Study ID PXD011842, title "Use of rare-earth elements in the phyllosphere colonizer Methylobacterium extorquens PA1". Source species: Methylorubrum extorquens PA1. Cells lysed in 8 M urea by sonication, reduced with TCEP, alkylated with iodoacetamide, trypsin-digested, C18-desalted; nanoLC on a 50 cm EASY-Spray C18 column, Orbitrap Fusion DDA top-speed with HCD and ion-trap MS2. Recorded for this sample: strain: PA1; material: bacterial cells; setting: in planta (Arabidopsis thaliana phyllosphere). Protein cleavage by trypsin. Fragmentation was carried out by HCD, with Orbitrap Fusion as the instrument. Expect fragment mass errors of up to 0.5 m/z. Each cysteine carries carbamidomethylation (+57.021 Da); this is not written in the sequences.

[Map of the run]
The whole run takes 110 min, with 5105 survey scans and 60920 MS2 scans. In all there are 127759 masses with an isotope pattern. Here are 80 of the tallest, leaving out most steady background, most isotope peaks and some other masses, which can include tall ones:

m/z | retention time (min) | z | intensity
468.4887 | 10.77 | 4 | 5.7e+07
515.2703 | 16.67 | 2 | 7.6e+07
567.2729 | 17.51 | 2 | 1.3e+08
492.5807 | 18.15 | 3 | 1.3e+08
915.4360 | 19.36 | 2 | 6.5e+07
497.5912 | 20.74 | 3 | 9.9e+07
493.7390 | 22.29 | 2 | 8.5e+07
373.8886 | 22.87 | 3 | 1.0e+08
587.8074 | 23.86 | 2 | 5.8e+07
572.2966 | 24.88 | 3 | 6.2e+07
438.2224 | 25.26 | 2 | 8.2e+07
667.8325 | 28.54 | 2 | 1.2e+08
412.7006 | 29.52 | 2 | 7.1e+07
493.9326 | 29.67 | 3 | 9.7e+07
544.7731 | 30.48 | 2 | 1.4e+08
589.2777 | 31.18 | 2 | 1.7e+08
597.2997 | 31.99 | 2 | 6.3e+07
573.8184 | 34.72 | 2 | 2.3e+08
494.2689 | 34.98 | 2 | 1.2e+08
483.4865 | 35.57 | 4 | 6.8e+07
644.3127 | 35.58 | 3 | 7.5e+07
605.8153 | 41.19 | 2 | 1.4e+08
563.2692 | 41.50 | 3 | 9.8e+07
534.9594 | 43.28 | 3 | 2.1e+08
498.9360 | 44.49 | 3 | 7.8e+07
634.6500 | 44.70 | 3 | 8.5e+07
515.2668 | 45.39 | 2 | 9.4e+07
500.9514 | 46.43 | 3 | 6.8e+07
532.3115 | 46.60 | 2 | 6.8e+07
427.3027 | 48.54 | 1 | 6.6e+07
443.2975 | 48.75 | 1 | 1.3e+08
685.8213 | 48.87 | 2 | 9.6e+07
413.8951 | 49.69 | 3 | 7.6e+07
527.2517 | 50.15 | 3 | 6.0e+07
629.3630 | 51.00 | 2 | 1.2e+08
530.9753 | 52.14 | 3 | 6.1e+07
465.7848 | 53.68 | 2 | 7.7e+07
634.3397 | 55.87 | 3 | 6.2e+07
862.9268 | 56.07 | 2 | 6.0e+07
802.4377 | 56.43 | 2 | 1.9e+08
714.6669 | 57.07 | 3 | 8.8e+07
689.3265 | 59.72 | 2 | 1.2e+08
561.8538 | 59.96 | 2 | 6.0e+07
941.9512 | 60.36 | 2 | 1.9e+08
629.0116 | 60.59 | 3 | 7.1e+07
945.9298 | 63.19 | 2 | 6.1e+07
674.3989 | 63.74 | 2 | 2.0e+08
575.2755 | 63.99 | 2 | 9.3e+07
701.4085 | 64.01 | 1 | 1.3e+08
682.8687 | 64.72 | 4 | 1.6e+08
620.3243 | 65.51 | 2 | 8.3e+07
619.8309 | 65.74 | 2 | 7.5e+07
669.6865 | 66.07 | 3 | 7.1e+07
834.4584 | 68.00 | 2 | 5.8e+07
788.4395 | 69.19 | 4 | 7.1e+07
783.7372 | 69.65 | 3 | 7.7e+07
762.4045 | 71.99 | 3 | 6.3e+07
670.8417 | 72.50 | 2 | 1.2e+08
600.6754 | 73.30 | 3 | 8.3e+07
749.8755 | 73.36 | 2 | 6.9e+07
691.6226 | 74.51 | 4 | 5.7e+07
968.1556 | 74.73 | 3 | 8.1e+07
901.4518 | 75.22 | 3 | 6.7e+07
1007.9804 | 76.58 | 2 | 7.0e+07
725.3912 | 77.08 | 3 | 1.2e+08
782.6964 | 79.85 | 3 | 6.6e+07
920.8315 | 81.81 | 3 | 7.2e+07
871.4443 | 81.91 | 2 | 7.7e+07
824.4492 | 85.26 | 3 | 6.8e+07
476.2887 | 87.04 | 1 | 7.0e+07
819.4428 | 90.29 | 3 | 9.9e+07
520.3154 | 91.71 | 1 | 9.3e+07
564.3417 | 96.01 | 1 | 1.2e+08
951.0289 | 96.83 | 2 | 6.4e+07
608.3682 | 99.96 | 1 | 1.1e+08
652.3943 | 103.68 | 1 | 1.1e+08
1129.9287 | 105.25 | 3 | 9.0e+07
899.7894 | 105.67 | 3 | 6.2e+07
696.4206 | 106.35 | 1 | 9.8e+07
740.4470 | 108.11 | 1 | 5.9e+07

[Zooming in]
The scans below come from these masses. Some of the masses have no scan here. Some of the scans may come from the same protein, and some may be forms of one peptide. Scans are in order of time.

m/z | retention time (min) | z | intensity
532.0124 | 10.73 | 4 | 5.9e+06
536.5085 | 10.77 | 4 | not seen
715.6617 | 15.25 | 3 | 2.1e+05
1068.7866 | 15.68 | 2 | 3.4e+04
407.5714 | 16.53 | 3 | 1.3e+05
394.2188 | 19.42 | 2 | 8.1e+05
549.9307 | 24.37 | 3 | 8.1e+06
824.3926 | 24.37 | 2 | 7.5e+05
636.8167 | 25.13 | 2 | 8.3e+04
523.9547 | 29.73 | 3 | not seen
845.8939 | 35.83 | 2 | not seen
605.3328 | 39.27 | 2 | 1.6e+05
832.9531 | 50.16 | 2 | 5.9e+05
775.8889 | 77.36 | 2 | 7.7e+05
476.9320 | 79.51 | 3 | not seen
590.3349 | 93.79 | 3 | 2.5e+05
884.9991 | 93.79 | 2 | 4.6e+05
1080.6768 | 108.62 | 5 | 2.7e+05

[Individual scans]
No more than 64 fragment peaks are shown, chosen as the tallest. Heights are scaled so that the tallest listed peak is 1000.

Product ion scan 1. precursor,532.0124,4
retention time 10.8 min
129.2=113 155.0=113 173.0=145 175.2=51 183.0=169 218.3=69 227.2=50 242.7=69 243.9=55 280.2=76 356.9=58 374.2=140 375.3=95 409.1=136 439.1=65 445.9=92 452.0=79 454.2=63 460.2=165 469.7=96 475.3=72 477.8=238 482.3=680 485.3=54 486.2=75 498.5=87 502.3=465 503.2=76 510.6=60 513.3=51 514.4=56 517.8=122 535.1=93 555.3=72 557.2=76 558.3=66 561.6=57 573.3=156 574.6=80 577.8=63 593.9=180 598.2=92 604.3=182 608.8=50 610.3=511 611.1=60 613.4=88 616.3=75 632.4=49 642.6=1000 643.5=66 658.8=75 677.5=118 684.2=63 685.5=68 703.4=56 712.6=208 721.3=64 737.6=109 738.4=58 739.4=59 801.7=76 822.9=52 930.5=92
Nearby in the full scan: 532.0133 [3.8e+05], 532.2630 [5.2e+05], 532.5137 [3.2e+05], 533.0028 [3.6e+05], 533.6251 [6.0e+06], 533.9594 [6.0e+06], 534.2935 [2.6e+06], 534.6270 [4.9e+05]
First choice: EAPPEKSAEAGKGGDQAQQAR (0.99)
Source protein: Uncharacterized protein (KEC54_25995, A0AAX3WGW8, Methylorubrum extorquens)
Fragment assignments: 175.2 is y1 +R, 374.2 is y3 +QA, 502.3 is y4 +Q, 573.3 is y5 +A, 930.5 is y9, 593.9 is y12(2+) +AGK, 737.6 is y15(2+) +SAE, 610.3 is y18(3+) +PEK, 642.6 is y19(3+) +P, 739.4 is b7, 598.2 is b12(2+), 555.3 is y5-H2O, 183.0 is b2-H2O, 280.2 is b3-H2O, 721.3 is b7-H2O, 173.0 is a2, 503.2 is y4 13C

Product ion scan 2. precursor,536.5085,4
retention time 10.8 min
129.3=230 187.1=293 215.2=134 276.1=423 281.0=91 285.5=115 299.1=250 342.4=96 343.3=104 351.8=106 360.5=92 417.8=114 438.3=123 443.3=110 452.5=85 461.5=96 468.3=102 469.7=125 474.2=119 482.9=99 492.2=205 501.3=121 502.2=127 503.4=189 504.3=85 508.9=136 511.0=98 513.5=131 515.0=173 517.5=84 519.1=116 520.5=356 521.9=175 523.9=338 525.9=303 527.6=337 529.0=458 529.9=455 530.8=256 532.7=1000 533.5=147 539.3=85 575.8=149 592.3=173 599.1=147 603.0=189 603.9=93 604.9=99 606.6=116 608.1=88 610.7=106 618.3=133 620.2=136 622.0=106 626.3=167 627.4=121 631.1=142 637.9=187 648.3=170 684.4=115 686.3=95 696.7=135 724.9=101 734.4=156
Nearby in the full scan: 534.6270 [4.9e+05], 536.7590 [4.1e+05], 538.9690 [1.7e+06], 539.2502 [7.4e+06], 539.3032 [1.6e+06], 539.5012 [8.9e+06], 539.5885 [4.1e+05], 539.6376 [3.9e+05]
First choice: TIAAHREGEGQTGTGGQTDTR (0.90)
Source protein: Uncharacterized protein (KEC54_25995, A0AAX3WGW8, Methylorubrum extorquens)
Fragment assignments: 276.1 is y2 +TR, 492.2 is y4 +TD, 620.2 is y5 +Q, 734.4 is y7 +GG, 215.2 is b2 +TI, 575.8 is b11(2+), 626.3 is b12(2+) +T, 187.1 is a2

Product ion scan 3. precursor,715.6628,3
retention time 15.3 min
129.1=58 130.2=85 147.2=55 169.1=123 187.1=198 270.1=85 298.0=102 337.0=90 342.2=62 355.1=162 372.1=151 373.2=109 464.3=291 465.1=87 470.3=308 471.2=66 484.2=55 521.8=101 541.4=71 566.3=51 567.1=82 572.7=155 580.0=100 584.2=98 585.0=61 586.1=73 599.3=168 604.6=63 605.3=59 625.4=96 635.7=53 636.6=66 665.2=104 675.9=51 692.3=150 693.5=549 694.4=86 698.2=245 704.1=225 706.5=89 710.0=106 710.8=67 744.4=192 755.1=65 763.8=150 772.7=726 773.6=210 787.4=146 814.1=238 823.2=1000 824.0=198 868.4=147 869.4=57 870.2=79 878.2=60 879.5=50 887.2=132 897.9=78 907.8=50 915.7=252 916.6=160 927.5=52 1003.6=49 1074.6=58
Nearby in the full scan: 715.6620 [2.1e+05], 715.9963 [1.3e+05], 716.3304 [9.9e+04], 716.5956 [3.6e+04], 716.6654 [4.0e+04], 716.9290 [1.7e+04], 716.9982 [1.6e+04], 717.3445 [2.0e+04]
First choice: EGEGQTGTGGQTDTREAPPEK (0.99)
Source protein: Uncharacterized protein (KEC54_25995, A0AAX3WGW8, Methylorubrum extorquens)
Fragment assignments: 147.2 is y1 +K, 470.3 is y4 +PPE, 541.4 is y5 +A, 927.5 is y8 +TRE, 464.3 is y8(2+), 521.8 is y9(2+) +D, 572.7 is y10(2+) +T, 636.6 is y11(2+) +Q, 665.2 is y12(2+) +G, 693.5 is y13(2+) +G, 772.7 is y15(2+) +GT, 823.2 is y16(2+) +T, 915.7 is y18(2+) +GQ, 129.1 is y1-H2O, 130.2 is y1-NH3, 814.1 is y16-H2O(2+), 169.1 is b2-H2O, 298.0 is b3-H2O, 484.2 is b5-NH3, 584.2 is b6-H2O, 355.1 is b4-H2O or y3-H2O, 887.2 is y17(2+) or b18(2+), 710.0 is parent-H2O(3+), 471.2 is y4 13C

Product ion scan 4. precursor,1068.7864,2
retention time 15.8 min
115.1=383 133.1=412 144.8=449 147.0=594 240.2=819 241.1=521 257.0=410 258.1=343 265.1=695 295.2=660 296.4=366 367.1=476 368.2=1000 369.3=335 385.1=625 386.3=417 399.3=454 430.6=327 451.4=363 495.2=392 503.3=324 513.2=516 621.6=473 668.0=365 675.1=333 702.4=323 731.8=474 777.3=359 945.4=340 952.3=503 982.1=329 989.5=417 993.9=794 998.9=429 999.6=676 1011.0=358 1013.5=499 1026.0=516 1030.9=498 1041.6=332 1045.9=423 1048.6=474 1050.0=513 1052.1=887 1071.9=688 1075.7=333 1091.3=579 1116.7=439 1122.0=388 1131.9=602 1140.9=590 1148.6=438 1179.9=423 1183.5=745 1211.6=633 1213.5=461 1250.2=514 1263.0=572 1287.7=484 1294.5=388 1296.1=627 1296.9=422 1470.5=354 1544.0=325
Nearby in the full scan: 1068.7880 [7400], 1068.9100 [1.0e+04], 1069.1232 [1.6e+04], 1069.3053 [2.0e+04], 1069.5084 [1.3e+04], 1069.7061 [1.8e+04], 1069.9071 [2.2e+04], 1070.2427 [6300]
First choice: unassigned

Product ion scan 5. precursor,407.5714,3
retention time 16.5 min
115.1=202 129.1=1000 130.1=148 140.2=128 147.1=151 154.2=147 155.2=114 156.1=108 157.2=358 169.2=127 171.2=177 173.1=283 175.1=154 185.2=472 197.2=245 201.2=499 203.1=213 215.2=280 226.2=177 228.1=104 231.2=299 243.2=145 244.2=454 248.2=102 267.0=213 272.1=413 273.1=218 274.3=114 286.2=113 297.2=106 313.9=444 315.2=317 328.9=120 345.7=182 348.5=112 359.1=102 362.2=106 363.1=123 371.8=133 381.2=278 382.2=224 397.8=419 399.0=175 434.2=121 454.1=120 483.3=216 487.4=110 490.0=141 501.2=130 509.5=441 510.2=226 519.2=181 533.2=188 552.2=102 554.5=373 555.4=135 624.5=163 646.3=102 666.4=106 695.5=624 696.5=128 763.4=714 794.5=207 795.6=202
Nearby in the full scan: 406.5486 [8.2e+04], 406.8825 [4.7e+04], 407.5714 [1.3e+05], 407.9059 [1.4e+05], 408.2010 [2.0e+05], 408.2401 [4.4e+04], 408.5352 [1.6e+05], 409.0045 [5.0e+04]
First choice: IAELVADKHPK (0.99)
Source protein: Bifunctional uridylyltransferase/uridylyl-removing enzyme (glnD, A0AAX3WG94, Methylorubrum extorquens)
Fragment assignments: 147.1 is y1 +K, 244.2 is y2 +P, 381.2 is y3 +H, 509.5 is y4 +K, 624.5 is y5 +D, 695.5 is y6 +A, 348.5 is y6(2+), 794.5 is y7 +V, 397.8 is y7(2+), 554.5 is y10(2+) +AEL, 185.2 is b2 +IA, 129.1 is y1-H2O, 226.2 is y2-H2O, 157.2 is a2, 286.2 is a3, 696.5 is y6 13C

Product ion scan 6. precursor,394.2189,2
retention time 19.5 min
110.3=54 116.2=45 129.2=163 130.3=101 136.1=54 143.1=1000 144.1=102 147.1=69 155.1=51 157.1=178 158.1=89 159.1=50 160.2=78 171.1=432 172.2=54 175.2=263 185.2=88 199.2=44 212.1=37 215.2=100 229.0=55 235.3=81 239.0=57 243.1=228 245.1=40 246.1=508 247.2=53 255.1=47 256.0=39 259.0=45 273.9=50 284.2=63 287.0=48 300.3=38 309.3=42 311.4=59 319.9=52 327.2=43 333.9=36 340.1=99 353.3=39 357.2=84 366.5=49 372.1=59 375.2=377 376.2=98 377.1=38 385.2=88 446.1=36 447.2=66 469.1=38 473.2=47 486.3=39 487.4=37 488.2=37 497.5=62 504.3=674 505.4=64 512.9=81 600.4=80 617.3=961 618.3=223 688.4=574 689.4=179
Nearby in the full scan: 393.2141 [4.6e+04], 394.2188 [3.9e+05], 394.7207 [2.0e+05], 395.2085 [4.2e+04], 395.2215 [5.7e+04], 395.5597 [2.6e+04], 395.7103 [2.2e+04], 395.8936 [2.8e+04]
First choice: VALEEAR (0.99)
Source protein: Uncharacterized protein (KEC54_25995, A0AAX3WGW8, Methylorubrum extorquens)
Fragment assignments: 175.2 is y1 +R, 246.1 is y2 +A, 375.2 is y3 +E, 504.3 is y4 +E, 617.3 is y5 +L, 688.4 is y6 +A, 171.1 is b2 +VA, 284.2 is b3 +L, 157.1 is y1-H2O, 357.2 is y3-H2O, 486.3 is y4-H2O, 600.4 is y5-NH3, 143.1 is a2, 385.2 is parent-H2O(2+), 376.2 is y3 13C, 505.4 is y4 13C, 618.3 is y5 13C, 689.4 is y6 13C

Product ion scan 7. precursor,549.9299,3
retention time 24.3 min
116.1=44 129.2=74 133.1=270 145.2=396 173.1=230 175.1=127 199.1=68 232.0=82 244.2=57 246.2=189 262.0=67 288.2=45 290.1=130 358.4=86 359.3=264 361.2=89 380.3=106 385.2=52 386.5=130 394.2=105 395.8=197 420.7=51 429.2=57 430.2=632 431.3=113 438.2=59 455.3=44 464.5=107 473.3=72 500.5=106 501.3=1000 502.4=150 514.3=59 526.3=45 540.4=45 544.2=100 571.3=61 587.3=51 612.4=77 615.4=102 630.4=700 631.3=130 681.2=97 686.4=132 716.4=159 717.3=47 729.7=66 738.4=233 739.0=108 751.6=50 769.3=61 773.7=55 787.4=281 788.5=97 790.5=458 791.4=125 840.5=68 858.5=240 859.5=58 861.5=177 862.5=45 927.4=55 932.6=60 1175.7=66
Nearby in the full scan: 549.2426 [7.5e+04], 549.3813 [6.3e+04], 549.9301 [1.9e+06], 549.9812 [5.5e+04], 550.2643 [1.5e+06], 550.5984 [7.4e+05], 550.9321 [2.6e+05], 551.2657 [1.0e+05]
First choice: TADGKGDAAACEAAIAR (0.99)
Source protein: Uncharacterized protein (KEC54_25995, A0AAX3WGW8, Methylorubrum extorquens)
Fragment assignments: 175.1 is y1 +R, 246.2 is y2 +A, 359.3 is y3 +I, 430.2 is y4 +A, 501.3 is y5 +A, 630.4 is y6 +E, 790.5 is y7 +C, 395.8 is y7(2+), 861.5 is y8 +A, 932.6 is y9 +A, 1175.7 is y12 +GDA, 681.2 is y14(2+) +GK, 738.4 is y15(2+) +D, 173.1 is b2 +TA, 288.2 is b3 +D, 473.3 is b5 +GK, 716.4 is b8 +GDA, 787.4 is b9 +A, 394.2 is b9(2+), 858.5 is b10 +A, 612.4 is y6-H2O, 455.3 is b5-H2O, 769.3 is b9-H2O, 385.2 is b9-H2O(2+), 840.5 is b10-H2O, 420.7 is b10-H2O(2+), 145.2 is a2, 544.2 is parent-H2O(3+), 631.3 is y6 13C, 717.3 is b8 13C, 788.5 is b9 13C, 791.4 is y7 13C, 859.5 is b10 13C, 862.5 is y8 13C

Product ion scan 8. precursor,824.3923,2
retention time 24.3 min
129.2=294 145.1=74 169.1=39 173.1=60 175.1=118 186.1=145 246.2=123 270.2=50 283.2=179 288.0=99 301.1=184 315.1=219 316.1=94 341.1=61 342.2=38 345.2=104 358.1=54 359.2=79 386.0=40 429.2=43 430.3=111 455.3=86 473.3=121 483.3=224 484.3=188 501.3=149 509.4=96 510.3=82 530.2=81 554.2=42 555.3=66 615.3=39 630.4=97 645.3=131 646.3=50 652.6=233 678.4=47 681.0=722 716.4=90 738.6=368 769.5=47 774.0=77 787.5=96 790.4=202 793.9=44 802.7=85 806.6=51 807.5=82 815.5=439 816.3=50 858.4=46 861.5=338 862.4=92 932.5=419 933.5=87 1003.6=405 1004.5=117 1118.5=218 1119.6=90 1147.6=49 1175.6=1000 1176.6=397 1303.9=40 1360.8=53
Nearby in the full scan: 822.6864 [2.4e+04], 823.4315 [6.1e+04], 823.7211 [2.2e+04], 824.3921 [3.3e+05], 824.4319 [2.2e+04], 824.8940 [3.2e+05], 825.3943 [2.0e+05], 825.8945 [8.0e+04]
The same neutral mass as scan 7, at another charge and at about the same time. Recurring here: that scan's y5, y6, y7, y8, y9, y12, y14(2+) and y15(2+).
First choice: TADGKGDAAACEAAIAR (0.99)
Source protein: Uncharacterized protein (KEC54_25995, A0AAX3WGW8, Methylorubrum extorquens)
Fragment assignments: 175.1 is y1 +R, 246.2 is y2 +A, 359.2 is y3 +I, 430.3 is y4 +A, 501.3 is y5 +A, 630.4 is y6 +E, 790.4 is y7 +C, 861.5 is y8 +A, 932.5 is y9 +A, 1003.6 is y10 +A, 1118.5 is y11 +D, 1175.6 is y12 +G, 652.6 is y13(2+) +K, 1360.8 is y14 +G, 681.0 is y14(2+), 738.6 is y15(2+) +D, 774.0 is y16(2+) +A, 173.1 is b2 +TA, 345.2 is b4 +DG, 473.3 is b5 +K, 530.2 is b6 +G, 645.3 is b7 +D, 716.4 is b8 +A, 787.5 is b9 +A, 858.4 is b10 +A, 1147.6 is b12 +CE, 483.3 is y5-H2O, 270.2 is b3-H2O, 455.3 is b5-H2O, 769.5 is b9-H2O, 145.1 is a2, 815.5 is parent-H2O(2+), 646.3 is b7 13C, 862.4 is y8 13C, 933.5 is y9 13C, 1004.5 is y10 13C, 1119.6 is y11 13C, 1176.6 is y12 13C

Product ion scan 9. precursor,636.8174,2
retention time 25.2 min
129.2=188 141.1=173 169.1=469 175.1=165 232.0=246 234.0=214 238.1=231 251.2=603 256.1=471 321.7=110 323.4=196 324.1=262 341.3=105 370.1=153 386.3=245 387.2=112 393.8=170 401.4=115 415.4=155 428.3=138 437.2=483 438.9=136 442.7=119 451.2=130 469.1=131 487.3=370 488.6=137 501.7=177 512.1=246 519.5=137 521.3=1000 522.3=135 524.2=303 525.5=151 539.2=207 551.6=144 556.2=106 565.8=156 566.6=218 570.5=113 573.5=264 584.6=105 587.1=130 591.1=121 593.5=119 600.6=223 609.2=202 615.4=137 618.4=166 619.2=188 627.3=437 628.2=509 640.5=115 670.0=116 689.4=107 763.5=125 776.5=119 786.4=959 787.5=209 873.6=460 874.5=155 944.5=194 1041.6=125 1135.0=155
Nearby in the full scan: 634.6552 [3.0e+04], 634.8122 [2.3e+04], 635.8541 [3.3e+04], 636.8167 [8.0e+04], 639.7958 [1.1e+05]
First choice: SGSPASPAMTPAAK (0.99)
Source protein: PepSY domain-containing protein (TK0001_2464, A0A2N9ANZ8, Methylorubrum extorquens)
Fragment assignments: 386.3 is y4, 618.4 is y6 +MT, 689.4 is y7 +A, 786.4 is y8 +P, 393.8 is y8(2+), 873.6 is y9 +S, 437.2 is y9(2+), 944.5 is y10 +A, 1041.6 is y11 +P, 521.3 is y11(2+), 593.5 is y13(2+) +GS, 129.2 is y1-H2O, 487.3 is y5 or b6, 628.2 is parent-H2O(2+), 787.5 is y8 13C, 874.5 is y9 13C

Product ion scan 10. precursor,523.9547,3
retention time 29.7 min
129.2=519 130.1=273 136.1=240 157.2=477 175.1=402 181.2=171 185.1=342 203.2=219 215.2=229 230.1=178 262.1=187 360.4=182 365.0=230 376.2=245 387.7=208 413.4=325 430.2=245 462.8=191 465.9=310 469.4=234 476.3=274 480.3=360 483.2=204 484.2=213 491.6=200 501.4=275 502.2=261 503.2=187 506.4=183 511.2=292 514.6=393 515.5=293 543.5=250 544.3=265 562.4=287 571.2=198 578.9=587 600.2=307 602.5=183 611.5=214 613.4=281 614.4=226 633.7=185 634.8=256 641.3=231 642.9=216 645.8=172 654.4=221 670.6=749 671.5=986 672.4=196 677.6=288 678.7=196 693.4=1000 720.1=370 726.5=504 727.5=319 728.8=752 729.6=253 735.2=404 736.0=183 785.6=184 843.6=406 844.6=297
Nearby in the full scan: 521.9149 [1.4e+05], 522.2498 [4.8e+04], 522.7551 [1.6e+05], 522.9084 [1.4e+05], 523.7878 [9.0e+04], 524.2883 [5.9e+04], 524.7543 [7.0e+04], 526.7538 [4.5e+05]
First choice: IATQAFLVDKGNHR (0.99)
Source protein: Glutamine--fructose-6-phosphate aminotransferase [isomerizing] (glmS, B7KP50, Methylorubrum extorquens)
Fragment assignments: 175.1 is y1 +R, 483.2 is y4 +GNH, 611.5 is y5 +K, 726.5 is y6 +D, 413.4 is y7(2+) +V, 543.5 is y9(2+) +FL, 578.9 is y10(2+) +A, 642.9 is y11(2+) +Q, 693.4 is y12(2+) +T, 728.8 is y13(2+) +A, 185.1 is b2 +IA, 480.3 is b9(2+), 544.3 is b10(2+) +K, 157.2 is a2 or y1-H2O

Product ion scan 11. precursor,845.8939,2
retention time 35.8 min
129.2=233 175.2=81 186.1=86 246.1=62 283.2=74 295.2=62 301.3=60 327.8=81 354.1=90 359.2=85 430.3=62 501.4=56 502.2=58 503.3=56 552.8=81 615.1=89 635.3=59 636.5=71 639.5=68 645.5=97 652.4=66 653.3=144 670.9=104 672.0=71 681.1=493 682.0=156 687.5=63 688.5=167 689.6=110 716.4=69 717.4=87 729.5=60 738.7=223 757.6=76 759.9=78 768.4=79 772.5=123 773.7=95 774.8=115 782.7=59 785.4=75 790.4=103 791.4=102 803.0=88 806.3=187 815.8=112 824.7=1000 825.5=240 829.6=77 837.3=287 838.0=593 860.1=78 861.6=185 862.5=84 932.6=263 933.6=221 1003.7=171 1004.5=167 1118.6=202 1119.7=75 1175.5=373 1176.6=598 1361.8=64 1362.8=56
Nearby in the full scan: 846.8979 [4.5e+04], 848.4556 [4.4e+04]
Compared with scan 8, this peptide measures about 43.00 Da heavier. Recurring here: scan 8's y8, y9, y10, y11, y12, y13(2+), y14(2+) and y15(2+). Shifted by that mass: scan 8's b7 to 688.5.
First choice: (carb)-TADGKGDAAACEAAIAR (0.85); something unlisted (0.15)
Source protein: Uncharacterized protein (KEC54_25995, A0AAX3WGW8, Methylorubrum extorquens)
Fragment assignments: 175.2 is y1 +R, 246.1 is y2 +A, 359.2 is y3 +I, 430.3 is y4 +A, 501.4 is y5 +A, 790.4 is y7 +CE, 861.6 is y8 +A, 932.6 is y9 +A, 1003.7 is y10 +A, 1118.6 is y11 +D, 1175.5 is y12 +G, 652.4 is y13(2+) +K, 681.1 is y14(2+) +G, 738.7 is y15(2+) +D, 688.5 is b7, 772.5 is y7-H2O, 729.5 is y15-H2O(2+), 837.3 is parent-H2O(2+), 862.5 is y8 13C, 1119.7 is y11 13C

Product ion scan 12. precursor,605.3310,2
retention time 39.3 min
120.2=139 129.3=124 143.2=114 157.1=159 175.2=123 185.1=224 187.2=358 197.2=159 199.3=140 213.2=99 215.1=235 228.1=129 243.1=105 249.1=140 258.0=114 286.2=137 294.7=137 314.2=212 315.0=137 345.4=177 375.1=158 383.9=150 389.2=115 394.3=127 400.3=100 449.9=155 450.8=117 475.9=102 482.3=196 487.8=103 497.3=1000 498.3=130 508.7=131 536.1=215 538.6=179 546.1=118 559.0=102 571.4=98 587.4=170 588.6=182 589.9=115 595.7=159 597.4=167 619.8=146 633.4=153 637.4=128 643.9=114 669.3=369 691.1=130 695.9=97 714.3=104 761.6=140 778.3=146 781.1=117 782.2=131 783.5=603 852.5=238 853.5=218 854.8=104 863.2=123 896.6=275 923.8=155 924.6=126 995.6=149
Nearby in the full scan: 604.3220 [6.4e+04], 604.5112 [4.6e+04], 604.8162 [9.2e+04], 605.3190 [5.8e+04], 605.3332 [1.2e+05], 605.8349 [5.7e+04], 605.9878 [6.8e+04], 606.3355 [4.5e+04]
First choice: no reliable match

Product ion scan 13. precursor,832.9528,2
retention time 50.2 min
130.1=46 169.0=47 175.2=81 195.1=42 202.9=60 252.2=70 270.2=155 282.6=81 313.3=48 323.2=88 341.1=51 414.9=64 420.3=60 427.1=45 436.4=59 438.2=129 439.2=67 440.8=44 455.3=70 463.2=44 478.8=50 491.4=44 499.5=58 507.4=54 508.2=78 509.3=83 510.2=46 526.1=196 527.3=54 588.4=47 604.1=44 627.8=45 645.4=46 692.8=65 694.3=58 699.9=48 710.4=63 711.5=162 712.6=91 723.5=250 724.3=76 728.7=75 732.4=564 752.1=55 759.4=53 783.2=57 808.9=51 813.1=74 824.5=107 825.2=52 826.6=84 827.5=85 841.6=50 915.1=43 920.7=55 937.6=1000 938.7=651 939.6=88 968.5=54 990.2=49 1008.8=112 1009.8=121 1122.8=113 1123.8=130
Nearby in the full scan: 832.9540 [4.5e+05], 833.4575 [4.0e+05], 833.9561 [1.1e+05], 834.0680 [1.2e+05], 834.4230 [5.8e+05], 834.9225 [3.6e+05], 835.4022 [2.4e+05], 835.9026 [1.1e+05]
First choice: TTPATANAPEPVLQVR (0.90)
Source protein: N-acetyltransferase (KEC54_24145, A0A2N9AK56, Methylorubrum extorquens)
Fragment assignments: 711.5 is y6, 937.6 is y8 +PE, 1008.8 is y9 +A, 1122.8 is y10 +N, 710.4 is b8-H2O, 175.2 is y1 or a2, 712.6 is y6 13C, 938.7 is y8 13C

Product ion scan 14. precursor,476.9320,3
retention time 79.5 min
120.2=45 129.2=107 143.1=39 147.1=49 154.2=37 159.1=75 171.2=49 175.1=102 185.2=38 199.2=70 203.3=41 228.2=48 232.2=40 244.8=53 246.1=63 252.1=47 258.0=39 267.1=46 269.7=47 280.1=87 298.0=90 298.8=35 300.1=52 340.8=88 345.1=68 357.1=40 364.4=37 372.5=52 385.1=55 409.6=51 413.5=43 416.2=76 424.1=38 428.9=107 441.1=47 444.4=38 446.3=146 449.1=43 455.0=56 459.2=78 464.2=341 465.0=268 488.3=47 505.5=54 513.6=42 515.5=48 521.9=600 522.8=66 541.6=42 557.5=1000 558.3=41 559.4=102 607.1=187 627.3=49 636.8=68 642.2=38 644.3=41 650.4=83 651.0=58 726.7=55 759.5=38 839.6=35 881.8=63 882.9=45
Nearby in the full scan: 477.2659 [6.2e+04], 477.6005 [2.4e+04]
First choice: ESVADALVEALRR (0.99)
Source protein: Glutamine--fructose-6-phosphate aminotransferase [isomerizing] (glmS, B7KP50, Methylorubrum extorquens)
Fragment assignments: 175.1 is y1 +R, 444.4 is y3 +LR, 515.5 is y4 +A, 644.3 is y5 +E, 428.9 is y7(2+) +LV, 464.2 is y8(2+) +A, 521.9 is y9(2+) +D, 557.5 is y10(2+) +A, 607.1 is y11(2+) +V, 650.4 is y12(2+) +S, 298.0 is b3-H2O

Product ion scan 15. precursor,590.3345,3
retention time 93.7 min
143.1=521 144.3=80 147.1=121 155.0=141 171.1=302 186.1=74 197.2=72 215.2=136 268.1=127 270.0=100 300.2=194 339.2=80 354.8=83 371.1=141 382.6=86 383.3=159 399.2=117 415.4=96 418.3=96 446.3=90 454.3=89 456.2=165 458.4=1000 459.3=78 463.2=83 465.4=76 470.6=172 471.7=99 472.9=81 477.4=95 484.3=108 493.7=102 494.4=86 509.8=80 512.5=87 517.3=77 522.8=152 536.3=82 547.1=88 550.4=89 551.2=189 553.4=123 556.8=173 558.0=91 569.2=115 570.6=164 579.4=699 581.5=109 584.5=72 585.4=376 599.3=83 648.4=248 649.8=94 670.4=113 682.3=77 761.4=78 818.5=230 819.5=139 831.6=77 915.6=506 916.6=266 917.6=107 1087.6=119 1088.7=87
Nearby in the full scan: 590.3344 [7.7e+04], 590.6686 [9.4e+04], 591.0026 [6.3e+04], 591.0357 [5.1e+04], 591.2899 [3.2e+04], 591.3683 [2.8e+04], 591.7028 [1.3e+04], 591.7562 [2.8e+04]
First choice: AVVDALITAPGLMAEAVK (0.99)
Source protein: Glutamine--fructose-6-phosphate aminotransferase [isomerizing] (glmS, B7KP50, Methylorubrum extorquens)
Fragment assignments: 147.1 is y1 +K, 446.3 is y4 +EAV, 517.3 is y5 +A, 648.4 is y6 +M, 761.4 is y7 +L, 818.5 is y8 +G, 915.6 is y9 +P, 458.4 is y9(2+), 493.7 is y10(2+) +A, 1087.6 is y11 +T, 171.1 is b2 +AV, 456.2 is b5 +VDA, 682.3 is b7 +LI, 143.1 is a2, 584.5 is parent-H2O(3+), 819.5 is y8 13C, 916.6 is y9 13C, 1088.7 is y11 13C

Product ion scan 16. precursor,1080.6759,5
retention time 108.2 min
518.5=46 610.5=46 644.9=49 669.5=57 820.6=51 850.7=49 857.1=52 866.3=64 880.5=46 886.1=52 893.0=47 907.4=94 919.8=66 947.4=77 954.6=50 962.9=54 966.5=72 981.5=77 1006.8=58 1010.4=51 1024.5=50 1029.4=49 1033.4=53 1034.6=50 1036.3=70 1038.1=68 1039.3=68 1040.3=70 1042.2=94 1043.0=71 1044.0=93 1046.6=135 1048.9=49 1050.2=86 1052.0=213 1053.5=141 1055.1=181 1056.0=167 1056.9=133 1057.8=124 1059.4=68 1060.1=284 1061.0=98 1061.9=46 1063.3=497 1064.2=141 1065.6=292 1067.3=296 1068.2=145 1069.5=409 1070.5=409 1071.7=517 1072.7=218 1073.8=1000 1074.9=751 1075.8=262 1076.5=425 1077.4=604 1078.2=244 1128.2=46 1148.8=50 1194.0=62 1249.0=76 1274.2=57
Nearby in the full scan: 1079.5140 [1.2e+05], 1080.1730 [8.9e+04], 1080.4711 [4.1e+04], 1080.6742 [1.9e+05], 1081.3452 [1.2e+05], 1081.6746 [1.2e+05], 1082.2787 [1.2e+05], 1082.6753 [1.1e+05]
First choice: unidentified

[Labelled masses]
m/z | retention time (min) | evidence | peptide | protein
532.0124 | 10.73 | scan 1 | EAPPEKSAEAGKGGDQAQQAR | Uncharacterized protein (A0AAX3WGW8)
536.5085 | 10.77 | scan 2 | TIAAHREGEGQTGTGGQTDTR | Uncharacterized protein (A0AAX3WGW8)
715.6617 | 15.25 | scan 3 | EGEGQTGTGGQTDTREAPPEK | Uncharacterized protein (A0AAX3WGW8)
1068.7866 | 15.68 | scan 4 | unknown | -
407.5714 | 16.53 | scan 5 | IAELVADKHPK | glnD
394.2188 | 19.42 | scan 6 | VALEEAR | Uncharacterized protein (A0AAX3WGW8)
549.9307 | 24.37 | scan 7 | TADGKGDAAACEAAIAR | Uncharacterized protein (A0AAX3WGW8)
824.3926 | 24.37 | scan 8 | TADGKGDAAACEAAIAR | Uncharacterized protein (A0AAX3WGW8)
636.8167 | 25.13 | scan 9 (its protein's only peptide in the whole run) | SGSPASPAMTPAAK | PepSY domain-containing protein (A0A2N9ANZ8) (rests on one peptide)
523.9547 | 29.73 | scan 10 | IATQAFLVDKGNHR | glmS
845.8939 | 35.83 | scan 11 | (carb)-TADGKGDAAACEAAIAR | Uncharacterized protein (A0AAX3WGW8)
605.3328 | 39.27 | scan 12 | unknown | -
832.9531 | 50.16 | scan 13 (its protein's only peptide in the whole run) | TTPATANAPEPVLQVR | N-acetyltransferase (A0A2N9AK56) (rests on one peptide)
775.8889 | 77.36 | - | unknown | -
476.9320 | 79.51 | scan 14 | ESVADALVEALRR | glmS
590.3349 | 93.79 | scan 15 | AVVDALITAPGLMAEAVK | glmS
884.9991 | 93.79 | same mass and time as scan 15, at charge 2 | AVVDALITAPGLMAEAVK | glmS
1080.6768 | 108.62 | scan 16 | unknown | -

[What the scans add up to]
- Scans 1, 2, 3, 6, 7, 8 and 11: 5 peptides of Uncharacterized protein (KEC54_25995, A0AAX3WGW8, Methylorubrum extorquens). These scans cover residues 54-119 of its 128 residues.
- Scans 10, 14 and 15: 3 peptides of Glutamine--fructose-6-phosphate aminotransferase [isomerizing] (glmS, B7KP50, Methylorubrum extorquens). These scans cover residues 11-23, 236-249 and 431-448 of its 608 residues.